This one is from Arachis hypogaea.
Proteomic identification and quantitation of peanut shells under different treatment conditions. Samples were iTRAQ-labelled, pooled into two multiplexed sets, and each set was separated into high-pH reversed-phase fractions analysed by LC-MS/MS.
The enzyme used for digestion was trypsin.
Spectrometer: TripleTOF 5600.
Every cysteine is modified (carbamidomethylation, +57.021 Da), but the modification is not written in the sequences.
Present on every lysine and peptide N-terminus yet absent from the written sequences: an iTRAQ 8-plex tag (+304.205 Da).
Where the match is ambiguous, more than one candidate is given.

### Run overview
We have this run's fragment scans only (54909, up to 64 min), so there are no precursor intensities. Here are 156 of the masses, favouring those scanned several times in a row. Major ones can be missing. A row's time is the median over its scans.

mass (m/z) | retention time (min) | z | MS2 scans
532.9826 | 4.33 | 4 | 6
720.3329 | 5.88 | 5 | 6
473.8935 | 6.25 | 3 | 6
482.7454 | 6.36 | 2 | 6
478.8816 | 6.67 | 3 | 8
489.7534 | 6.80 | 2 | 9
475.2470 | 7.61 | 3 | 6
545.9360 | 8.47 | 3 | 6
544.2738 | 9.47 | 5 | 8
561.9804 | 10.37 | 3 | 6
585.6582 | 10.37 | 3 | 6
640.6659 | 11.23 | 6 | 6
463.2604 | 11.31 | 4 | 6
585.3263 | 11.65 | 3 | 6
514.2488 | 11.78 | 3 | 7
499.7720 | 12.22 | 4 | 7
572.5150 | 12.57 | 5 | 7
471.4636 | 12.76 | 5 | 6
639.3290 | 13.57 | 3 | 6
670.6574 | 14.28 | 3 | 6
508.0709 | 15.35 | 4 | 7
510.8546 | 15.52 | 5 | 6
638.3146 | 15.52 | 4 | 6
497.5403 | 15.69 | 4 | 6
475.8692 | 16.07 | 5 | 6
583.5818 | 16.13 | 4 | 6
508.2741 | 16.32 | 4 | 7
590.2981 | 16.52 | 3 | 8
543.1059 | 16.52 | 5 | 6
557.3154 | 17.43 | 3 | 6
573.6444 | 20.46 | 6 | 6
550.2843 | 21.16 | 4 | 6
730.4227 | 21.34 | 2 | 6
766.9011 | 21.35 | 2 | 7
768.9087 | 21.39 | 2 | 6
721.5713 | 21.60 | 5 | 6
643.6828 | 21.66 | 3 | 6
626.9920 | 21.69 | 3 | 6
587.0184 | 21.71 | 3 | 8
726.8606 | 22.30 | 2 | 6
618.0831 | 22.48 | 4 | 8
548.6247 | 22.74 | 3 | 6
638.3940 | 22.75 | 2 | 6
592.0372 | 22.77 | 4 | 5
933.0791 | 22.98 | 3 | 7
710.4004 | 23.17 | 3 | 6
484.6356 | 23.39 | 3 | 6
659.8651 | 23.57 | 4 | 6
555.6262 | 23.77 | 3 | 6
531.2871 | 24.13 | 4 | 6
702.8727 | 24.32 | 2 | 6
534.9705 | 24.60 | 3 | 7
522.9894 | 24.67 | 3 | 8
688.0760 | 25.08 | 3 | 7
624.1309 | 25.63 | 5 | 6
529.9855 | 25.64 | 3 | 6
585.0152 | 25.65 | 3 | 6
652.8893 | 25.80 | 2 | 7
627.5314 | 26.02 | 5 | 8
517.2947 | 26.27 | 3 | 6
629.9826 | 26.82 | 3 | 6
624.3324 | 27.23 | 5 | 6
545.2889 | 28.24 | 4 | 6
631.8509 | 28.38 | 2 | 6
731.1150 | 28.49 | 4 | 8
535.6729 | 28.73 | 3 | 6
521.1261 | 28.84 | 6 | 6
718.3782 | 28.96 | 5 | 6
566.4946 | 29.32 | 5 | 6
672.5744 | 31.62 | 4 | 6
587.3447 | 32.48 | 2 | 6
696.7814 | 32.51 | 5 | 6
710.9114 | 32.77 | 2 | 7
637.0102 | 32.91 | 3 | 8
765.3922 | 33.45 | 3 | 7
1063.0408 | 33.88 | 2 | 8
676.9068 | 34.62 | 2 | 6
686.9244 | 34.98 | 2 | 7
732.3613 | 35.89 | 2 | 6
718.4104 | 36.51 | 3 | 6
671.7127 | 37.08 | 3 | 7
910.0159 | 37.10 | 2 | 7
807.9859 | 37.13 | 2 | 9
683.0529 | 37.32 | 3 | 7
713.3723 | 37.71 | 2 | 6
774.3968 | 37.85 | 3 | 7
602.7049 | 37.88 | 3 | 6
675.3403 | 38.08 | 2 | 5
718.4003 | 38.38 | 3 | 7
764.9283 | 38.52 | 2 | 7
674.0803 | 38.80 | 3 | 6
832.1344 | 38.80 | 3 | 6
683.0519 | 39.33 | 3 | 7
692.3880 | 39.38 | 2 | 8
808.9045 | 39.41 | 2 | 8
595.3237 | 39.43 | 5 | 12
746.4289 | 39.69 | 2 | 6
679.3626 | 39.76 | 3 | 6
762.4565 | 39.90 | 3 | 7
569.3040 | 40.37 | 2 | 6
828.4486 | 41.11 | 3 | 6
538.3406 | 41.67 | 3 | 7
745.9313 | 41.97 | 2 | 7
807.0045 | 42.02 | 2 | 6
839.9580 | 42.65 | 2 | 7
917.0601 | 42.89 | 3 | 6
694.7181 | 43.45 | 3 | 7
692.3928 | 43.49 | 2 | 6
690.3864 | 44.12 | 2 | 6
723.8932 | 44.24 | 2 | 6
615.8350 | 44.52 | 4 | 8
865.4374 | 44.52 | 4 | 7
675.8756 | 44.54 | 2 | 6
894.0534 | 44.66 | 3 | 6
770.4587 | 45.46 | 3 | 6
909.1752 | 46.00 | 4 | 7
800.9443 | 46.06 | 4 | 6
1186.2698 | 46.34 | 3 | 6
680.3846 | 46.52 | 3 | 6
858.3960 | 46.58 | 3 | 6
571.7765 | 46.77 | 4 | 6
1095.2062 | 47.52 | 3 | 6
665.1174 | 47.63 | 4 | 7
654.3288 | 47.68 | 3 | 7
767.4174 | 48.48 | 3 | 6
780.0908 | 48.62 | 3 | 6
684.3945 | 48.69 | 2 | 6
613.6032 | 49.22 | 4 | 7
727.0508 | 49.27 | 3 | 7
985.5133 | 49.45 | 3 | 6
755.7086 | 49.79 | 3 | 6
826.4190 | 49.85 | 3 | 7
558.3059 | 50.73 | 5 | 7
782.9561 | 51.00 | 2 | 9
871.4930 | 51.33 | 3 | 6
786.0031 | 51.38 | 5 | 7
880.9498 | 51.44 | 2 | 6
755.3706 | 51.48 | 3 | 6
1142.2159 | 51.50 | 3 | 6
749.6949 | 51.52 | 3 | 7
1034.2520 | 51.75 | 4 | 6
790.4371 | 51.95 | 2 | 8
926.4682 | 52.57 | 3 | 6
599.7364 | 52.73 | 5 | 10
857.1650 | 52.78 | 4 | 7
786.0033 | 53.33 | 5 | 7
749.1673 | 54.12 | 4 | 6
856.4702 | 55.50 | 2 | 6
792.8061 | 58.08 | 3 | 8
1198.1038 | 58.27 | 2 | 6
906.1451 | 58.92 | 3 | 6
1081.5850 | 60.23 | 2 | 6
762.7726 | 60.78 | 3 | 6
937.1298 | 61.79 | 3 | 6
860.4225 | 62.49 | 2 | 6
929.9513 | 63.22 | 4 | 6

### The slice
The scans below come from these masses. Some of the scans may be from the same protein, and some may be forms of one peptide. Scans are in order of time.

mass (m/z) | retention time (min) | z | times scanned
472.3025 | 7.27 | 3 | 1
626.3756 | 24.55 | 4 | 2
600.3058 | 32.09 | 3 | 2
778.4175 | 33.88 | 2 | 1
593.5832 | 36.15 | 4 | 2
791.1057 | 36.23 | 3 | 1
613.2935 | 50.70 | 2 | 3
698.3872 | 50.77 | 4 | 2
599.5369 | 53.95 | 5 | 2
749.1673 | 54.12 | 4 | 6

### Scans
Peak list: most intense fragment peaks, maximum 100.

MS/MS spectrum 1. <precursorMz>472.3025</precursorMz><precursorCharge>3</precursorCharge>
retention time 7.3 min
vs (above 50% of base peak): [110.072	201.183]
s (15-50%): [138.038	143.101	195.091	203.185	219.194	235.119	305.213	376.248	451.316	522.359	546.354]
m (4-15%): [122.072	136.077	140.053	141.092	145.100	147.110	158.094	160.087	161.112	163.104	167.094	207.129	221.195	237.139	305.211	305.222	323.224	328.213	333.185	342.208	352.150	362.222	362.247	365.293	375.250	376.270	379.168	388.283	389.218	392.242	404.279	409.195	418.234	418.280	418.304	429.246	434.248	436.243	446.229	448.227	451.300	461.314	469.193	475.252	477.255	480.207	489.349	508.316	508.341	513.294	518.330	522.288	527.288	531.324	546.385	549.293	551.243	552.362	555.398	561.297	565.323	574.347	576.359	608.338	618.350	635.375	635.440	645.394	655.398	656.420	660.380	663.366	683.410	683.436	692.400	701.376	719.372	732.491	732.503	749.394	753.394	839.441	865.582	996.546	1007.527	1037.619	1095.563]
Proposed peptide: AIGHPLAK - 0.99
Source protein: Carbamoyl phosphate synthase arginine-specific large chain, chloroplastic (Ahy_A08g039279, A0A445BW99)
Matched peaks: 110.07 (imm. H), 451.32 (y1), 376.25 (b1), 522.36 (y2), 546.35 (b3), 635.44 (y3), 305.21 (intact tag), 683.41 (b4), 342.21 (b4++), 732.49 (y4)

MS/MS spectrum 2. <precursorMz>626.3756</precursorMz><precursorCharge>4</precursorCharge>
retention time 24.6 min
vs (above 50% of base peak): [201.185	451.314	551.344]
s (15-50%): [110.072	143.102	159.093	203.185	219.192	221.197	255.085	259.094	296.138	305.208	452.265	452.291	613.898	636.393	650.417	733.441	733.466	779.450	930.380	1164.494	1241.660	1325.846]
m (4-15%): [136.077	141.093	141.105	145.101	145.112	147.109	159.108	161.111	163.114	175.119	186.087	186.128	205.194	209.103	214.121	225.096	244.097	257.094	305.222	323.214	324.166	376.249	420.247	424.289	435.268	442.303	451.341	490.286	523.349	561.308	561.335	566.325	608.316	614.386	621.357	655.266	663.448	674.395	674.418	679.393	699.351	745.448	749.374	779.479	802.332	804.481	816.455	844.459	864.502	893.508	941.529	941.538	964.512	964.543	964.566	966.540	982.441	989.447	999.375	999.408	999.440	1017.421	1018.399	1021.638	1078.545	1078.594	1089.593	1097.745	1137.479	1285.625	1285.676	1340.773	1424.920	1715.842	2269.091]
Proposed peptide: FVVENANVVETIKK - 0.99
Source protein: Chalcone-flavonone isomerase family protein (Chi, G3LT02)
Matched peaks: 451.31 (y1), 551.34 (b2), 650.42 (b3), 779.45 (b4), 1325.85 (y6), 613.90 (y5++), 523.35 (a2), 1097.75 (y4), 424.29 (a1), 893.51 (b5), 964.54 (b6), 1078.59 (b7), 442.30 (y2++), 1424.92 (y7)

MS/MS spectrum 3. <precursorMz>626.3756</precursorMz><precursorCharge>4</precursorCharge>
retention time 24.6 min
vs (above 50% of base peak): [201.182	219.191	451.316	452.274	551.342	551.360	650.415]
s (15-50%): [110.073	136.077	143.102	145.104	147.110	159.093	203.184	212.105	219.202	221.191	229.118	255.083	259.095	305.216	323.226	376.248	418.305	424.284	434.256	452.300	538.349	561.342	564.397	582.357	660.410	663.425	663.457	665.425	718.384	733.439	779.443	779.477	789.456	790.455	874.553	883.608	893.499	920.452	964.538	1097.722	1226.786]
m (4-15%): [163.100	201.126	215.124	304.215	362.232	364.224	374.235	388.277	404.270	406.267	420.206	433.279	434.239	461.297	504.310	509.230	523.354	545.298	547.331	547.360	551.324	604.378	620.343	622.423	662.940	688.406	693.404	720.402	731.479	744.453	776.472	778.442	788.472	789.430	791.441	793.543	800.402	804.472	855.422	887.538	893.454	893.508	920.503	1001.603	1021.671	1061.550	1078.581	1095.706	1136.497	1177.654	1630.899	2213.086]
Same precursor as scan 2 and at about the same time. Recurring here: scan 2's b2, b3, b5, b6, b7 and y1.
Proposed peptide: FVVENANVVETIKK - 0.99
Source protein: Chalcone-flavonone isomerase family protein (Chi, G3LT02)
Matched peaks: 451.32 (y1), 452.27 (b1), 551.34 (b2), 650.42 (b3), 964.54 (b6), 663.43 (y6++), 1226.79 (y5), 893.50 (b5), 424.28 (a1), 883.61 (y2), 523.35 (a2), 1078.58 (b7), 1177.65 (b8), 1061.55 (b7-NH3), 622.42 (a3)

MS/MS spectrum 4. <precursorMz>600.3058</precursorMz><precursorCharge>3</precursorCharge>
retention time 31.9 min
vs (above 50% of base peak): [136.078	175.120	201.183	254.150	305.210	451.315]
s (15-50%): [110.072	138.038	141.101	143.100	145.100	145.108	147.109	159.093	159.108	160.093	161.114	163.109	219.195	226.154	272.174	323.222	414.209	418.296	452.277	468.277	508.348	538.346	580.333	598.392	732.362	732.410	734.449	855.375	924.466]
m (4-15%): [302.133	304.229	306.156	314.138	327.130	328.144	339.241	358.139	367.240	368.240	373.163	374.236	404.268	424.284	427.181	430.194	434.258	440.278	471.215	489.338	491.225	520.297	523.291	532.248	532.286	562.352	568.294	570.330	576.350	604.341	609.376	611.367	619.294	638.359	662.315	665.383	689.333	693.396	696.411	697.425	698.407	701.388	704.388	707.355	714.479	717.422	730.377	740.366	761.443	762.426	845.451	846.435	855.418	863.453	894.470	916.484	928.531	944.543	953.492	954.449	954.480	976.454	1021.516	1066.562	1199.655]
Proposed peptide: FAGCDVLLSPEMR - 0.90
Source protein: Carbamoyl phosphate synthase arginine-specific large chain, chloroplastic (Ahy_A08g039279, A0A445BW99)
Matched peaks: 175.12 (y1), 305.21 (intact tag), 855.38 (b5), 452.28 (b1), 732.36 (y6), 580.33 (b3), 424.28 (a1), 532.25 (y4), 619.29 (y5), 306.16 (y2), 740.37 (b4), 845.45 (y7), 954.48 (b6)

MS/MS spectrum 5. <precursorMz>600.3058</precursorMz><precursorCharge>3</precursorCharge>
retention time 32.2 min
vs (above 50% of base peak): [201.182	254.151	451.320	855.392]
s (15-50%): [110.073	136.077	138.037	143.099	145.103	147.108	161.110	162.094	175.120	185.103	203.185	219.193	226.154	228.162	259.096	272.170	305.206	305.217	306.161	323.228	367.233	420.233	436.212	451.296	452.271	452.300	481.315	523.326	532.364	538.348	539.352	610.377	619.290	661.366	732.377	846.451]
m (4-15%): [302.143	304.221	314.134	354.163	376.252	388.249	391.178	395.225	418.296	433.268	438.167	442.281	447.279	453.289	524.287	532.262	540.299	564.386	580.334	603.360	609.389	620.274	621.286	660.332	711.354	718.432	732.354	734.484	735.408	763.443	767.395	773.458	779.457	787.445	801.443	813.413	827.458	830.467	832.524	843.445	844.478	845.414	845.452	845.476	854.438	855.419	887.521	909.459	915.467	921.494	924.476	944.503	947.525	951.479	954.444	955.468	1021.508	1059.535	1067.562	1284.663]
The same precursor as scan 4 and at about the same time. Recurring here: that scan's b3, b5, y1, y2, y5, y6 and y7.
Proposed peptide: FAGCDVLLSPEMR - 0.98
Source protein: Carbamoyl phosphate synthase arginine-specific large chain, chloroplastic (Ahy_A08g039279, A0A445BW99)
Matched peaks: 855.39 (b5), 732.38 (y6), 175.12 (y1), 306.16 (y2), 619.29 (y5), 523.33 (b2), 532.26 (y4), 580.33 (b3), 845.45 (y7), 827.46 (y7-H2O), 1059.54 (y9), 1067.56 (b7)

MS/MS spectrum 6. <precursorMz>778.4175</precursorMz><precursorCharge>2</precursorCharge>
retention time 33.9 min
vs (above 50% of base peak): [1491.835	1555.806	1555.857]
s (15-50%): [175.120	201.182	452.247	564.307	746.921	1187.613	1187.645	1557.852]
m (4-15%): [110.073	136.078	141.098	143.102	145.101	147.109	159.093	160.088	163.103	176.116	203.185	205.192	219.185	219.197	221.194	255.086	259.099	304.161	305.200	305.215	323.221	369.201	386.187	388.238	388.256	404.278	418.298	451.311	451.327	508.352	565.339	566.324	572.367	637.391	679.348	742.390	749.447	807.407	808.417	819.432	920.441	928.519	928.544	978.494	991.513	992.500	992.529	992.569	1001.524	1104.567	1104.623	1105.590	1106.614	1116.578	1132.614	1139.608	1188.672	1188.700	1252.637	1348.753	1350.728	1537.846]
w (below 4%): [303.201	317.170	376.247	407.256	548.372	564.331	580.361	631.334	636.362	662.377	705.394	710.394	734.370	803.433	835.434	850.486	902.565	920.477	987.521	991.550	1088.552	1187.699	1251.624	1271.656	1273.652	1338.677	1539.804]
Proposed peptide: M(+15.99)IALQDFIER - 0.90
Source protein: Carbamoyl phosphate synthase arginine-specific large chain, chloroplastic (Ahy_A08g039279, A0A445BW99)
Matched peaks: 564.31 (y4), 452.25 (b1), 175.12 (y1), 992.53 (b6), 1104.62 (y9), 928.54 (b6-CH4SO), 572.37 (b3-CH4SO), 304.16 (y2), 991.51 (y8), 565.34 (b2), 1139.61 (b7), 749.45 (b4), 807.41 (y6), 679.35 (y5), 920.48 (y7), 636.36 (b3)

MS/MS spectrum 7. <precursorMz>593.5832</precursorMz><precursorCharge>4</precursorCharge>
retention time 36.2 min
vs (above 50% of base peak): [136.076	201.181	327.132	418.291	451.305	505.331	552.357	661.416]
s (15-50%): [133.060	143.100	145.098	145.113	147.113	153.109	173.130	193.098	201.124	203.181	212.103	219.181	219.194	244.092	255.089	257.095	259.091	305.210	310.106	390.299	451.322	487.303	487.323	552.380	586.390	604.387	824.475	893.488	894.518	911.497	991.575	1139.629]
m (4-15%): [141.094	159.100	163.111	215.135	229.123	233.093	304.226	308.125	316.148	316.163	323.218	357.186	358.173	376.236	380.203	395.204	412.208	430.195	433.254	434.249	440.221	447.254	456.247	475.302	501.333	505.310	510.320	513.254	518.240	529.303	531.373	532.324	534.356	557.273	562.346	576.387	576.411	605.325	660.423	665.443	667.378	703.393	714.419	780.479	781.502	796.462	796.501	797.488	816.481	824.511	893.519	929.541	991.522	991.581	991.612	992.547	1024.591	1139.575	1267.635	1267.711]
Proposed peptide: LSVGYSLDQIPNDITK - 0.99
Source protein: Carbamoyl phosphate synthase arginine-specific large chain, chloroplastic (Ahy_A08g039279, A0A445BW99)
Matched peaks: 136.08 (imm. Y), 418.29 (b1), 661.42 (b4), 552.36 (y2), 505.33 (b2), 604.39 (b3), 487.32 (b2-H2O), 305.21 (intact tag), 451.32 (y1), 991.58 (y6), 893.49 (b6-H2O), 824.48 (b5), 1139.63 (b8), 911.50 (b6), 586.39 (b3-H2O), 390.30 (a1), 894.52 (y5), 576.41 (a3), 308.13 (GYS internal), 316.15 (SLD internal), 1024.59 (b7), 534.36 (y2-H2O), 665.44 (y3), 780.48 (y4)

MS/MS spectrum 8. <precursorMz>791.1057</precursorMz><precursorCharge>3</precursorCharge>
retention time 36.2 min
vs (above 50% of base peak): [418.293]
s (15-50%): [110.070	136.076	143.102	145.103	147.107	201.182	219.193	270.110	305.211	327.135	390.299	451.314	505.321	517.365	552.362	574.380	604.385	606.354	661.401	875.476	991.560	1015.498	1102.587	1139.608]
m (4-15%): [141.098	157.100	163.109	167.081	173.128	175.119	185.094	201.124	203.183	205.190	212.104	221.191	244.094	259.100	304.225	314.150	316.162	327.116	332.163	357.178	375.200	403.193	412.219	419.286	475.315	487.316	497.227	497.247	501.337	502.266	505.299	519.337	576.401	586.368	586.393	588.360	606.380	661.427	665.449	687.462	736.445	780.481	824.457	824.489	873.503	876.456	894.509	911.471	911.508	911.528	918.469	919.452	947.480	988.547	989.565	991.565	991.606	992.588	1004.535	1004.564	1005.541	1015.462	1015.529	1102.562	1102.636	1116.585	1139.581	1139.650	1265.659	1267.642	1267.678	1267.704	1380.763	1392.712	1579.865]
The same neutral mass as scan 7, in a different charge state and at about the same time. Shared peaks include that scan's b6, b8, y1, y2, y3, y4, y5 and y6.
Proposed peptide: LSVGYSLDQIPNDITK - 0.99
Source protein: Carbamoyl phosphate synthase arginine-specific large chain, chloroplastic (Ahy_A08g039279, A0A445BW99)
Matched peaks: 418.29 (b1), 136.08 (imm. Y), 552.36 (y2), 451.31 (y1), 875.48 (y13-H2O++), 305.21 (intact tag), 505.32 (b2), 1139.61 (b8), 604.39 (b3), 390.30 (a1), 661.43 (b4), 487.32 (b2-H2O), 911.51 (b6), 894.51 (y5), 824.49 (b5), 1267.68 (b9), 991.57 (y6), 665.45 (y3), 576.40 (a3), 586.39 (b3-H2O), 780.48 (y4), 1380.76 (b10)
Likely also present: LTSPGDLNYPSFAVEFGADHGEVK [z=4] - 519.34 (b2), 736.45 (y4), 873.50 (y5), 1116.59 (y8), 1265.66 (b9)

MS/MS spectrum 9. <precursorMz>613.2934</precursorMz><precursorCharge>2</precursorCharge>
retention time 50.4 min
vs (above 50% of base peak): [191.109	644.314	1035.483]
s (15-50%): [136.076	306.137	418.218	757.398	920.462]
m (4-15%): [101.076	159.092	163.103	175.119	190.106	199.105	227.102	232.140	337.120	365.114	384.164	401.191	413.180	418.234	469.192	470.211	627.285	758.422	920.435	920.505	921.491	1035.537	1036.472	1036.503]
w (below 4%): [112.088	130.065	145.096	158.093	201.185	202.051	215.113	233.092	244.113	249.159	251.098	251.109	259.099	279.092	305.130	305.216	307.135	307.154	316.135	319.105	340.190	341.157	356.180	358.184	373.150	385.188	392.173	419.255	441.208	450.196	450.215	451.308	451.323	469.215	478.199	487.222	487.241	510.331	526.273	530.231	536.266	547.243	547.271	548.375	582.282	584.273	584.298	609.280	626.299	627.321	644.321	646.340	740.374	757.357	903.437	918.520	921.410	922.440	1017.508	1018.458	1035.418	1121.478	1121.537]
Proposed peptide: unidentified

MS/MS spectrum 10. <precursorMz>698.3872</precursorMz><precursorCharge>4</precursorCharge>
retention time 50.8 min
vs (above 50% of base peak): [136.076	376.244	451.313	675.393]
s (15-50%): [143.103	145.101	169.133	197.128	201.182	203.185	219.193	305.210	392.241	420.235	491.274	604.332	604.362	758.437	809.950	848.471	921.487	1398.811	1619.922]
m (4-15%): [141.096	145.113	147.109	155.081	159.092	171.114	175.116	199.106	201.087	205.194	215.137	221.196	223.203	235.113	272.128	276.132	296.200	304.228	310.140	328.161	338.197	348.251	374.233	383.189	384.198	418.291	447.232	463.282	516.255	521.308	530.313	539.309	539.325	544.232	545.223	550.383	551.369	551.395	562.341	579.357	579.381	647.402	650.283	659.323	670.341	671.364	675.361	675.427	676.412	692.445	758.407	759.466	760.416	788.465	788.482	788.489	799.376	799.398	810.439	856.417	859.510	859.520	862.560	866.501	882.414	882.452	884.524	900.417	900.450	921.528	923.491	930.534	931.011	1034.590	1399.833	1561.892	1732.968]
Proposed peptide: DALAIAAEIGYPVVVRPSYVLGGR - 0.99
Source protein: a variant or close relative of Carbamoyl phosphate synthase arginine-specific large chain, chloroplastic (Ahy_A08g039279, A0A445BW99)
Matched peaks: 675.39 (b4), 136.08 (imm. Y), 491.27 (b2), 604.36 (b3), 420.24 (b1), 809.95 (y15++), 305.21 (intact tag), 392.24 (a1), 848.47 (y8), 1398.81 (y13), 175.12 (y1), 463.28 (a2), 788.48 (b5), 1561.89 (y14), 866.50 (y16++), 647.40 (a4), 551.37 (PVVVR internal), 521.31 (y14+++), 859.52 (b6), 931.01 (y17++)

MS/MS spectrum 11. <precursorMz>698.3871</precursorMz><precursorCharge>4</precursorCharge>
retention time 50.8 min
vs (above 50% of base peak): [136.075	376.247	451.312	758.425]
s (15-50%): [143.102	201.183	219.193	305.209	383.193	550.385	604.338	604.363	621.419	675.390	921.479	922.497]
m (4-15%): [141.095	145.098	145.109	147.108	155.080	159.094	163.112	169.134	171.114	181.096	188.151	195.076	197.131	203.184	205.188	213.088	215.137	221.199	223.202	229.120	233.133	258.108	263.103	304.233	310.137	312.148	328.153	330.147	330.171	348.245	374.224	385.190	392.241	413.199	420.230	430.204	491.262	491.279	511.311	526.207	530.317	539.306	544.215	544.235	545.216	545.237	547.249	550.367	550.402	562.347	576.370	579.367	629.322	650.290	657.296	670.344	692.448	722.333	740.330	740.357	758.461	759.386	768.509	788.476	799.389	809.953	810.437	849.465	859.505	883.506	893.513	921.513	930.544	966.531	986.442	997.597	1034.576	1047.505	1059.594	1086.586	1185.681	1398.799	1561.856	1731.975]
Same precursor as scan 10 and at about the same time. Shared peaks include that scan's b1, b2, b3, b4, b5, b6, y13 and y15++.
Proposed peptide: DALAIAAEIGYPVVVRPSYVLGGR - 0.90
Source protein: a variant or close relative of Carbamoyl phosphate synthase arginine-specific large chain, chloroplastic (Ahy_A08g039279, A0A445BW99)
Matched peaks: 136.08 (imm. Y), 675.39 (b4), 922.50 (y17-NH3++), 604.36 (b3), 305.21 (intact tag), 491.28 (b2), 420.23 (b1), 809.95 (y15++), 1731.98 (y16), 1398.80 (y13), 930.54 (b7), 1086.59 (y10-NH3), 392.24 (a1), 1561.86 (y14), 1059.59 (b8), 788.48 (b5), 859.51 (b6), 966.53 (y18++), 1185.68 (y11-NH3), 576.37 (a3)
Likely also present: APGLDYIPTETDLTIDFAVK [z=4] - 451.31 (y1), 530.32 (b3), 550.39 (y2), 621.42 (y3), 758.43 (b5), 883.51 (y5), 1034.58 (b7)

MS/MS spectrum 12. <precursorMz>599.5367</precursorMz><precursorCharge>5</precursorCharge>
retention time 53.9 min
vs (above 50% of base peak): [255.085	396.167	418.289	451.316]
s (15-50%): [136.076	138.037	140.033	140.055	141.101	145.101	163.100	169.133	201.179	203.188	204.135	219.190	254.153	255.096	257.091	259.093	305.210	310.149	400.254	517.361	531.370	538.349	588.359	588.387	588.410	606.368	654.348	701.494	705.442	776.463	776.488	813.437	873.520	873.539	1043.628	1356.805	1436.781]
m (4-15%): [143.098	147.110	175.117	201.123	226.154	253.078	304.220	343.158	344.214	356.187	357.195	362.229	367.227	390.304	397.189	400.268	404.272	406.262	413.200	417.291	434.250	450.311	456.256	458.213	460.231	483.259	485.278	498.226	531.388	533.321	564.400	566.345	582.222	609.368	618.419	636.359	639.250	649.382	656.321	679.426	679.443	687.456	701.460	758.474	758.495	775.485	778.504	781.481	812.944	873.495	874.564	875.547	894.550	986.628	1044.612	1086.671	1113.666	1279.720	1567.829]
Proposed peptide: LVTYLETAVEVDPERPVLVDK - 0.90
Source protein: a variant or close relative of Carbamoyl phosphate synthase arginine-specific large chain, chloroplastic (Ahy_A08g039279, A0A445BW99)
Matched peaks: 418.29 (b1), 451.32 (y1), 305.21 (intact tag), 136.08 (imm. Y), 1356.81 (y9), 517.36 (b2), 390.30 (a1), 566.35 (y2), 778.50 (y4), 1279.72 (y20-H2O++), 781.48 (b4), 894.55 (b5), 618.42 (b3), 1113.67 (y7-NH3)

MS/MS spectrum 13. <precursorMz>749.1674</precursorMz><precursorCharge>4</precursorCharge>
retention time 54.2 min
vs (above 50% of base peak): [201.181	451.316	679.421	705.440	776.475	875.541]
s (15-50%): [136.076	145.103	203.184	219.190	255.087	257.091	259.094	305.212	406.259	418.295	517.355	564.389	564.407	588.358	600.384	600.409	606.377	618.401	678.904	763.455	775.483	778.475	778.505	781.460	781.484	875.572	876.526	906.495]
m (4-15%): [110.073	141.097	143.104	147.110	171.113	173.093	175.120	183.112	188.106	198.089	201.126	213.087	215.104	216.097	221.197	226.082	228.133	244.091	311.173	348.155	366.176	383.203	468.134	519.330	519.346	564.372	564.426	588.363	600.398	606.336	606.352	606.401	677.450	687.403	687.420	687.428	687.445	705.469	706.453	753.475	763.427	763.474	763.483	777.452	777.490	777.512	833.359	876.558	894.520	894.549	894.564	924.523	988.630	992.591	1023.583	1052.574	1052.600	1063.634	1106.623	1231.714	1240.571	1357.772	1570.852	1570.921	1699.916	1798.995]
The same neutral mass as scan 12, in a different charge state and at about the same time. Recurring here: scan 12's b1, b2, b4, b5, y1 and y4.
Proposed peptide: LVTYLETAVEVDPERPVLVDK - 0.95
Source protein: a variant or close relative of Carbamoyl phosphate synthase arginine-specific large chain, chloroplastic (Ahy_A08g039279, A0A445BW99)
Matched peaks: 451.32 (y1), 418.30 (b1), 136.08 (imm. Y), 618.40 (b3), 678.90 (y9++), 781.48 (b4), 517.36 (b2), 778.51 (y4), 305.21 (intact tag), 894.56 (b5), 1799.00 (y13), 1699.92 (y12), 876.56 (b5-H2O), 777.45 (y11-NH3++), 383.20 (PER internal), 1570.92 (y11), 753.48 (a4), 1023.58 (b6), 1106.62 (b7-H2O), 600.40 (b3-H2O), 763.47 (b4-H2O)
Likely also present: TLSVAVINESGDINTIADVVDLK [z=4] - 606.38 (b3), 679.42 (y3), 705.44 (b4), 776.48 (b5), 875.54 (b6), 988.63 (b7), 992.59 (y6), 1231.71 (b9)

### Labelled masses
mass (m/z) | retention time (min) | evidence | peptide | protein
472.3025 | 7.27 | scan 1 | AIGHPLAK | Carbamoyl phosphate synthase arginine-specific large chain, chloroplastic (A0A445BW99)
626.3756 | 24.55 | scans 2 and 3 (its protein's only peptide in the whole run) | FVVENANVVETIKK | Chi (rests on one peptide)
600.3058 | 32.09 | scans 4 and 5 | FAGCDVLLSPEMR | Carbamoyl phosphate synthase arginine-specific large chain, chloroplastic (A0A445BW99)
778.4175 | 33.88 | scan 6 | M(+15.99)IALQDFIER | Carbamoyl phosphate synthase arginine-specific large chain, chloroplastic (A0A445BW99)
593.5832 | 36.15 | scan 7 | LSVGYSLDQIPNDITK | Carbamoyl phosphate synthase arginine-specific large chain, chloroplastic (A0A445BW99)
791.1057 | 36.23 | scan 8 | LSVGYSLDQIPNDITK | Carbamoyl phosphate synthase arginine-specific large chain, chloroplastic (A0A445BW99)
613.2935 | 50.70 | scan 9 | unlabelled | -
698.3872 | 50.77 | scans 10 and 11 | DALAIAAEIGYPVVVRPSYVLGGR | a variant or close relative of Carbamoyl phosphate synthase arginine-specific large chain, chloroplastic (A0A445BW99)
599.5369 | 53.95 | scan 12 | LVTYLETAVEVDPERPVLVDK | a variant or close relative of Carbamoyl phosphate synthase arginine-specific large chain, chloroplastic (A0A445BW99)
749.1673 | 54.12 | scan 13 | LVTYLETAVEVDPERPVLVDK | a variant or close relative of Carbamoyl phosphate synthase arginine-specific large chain, chloroplastic (A0A445BW99)

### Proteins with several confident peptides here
- Scans 1, 4, 5, 6, 7, 8, 10, 11, 12 and 13: 6 peptides of Carbamoyl phosphate synthase arginine-specific large chain, chloroplastic (Ahy_A08g039279, A0A445BW99) or of its close relatives.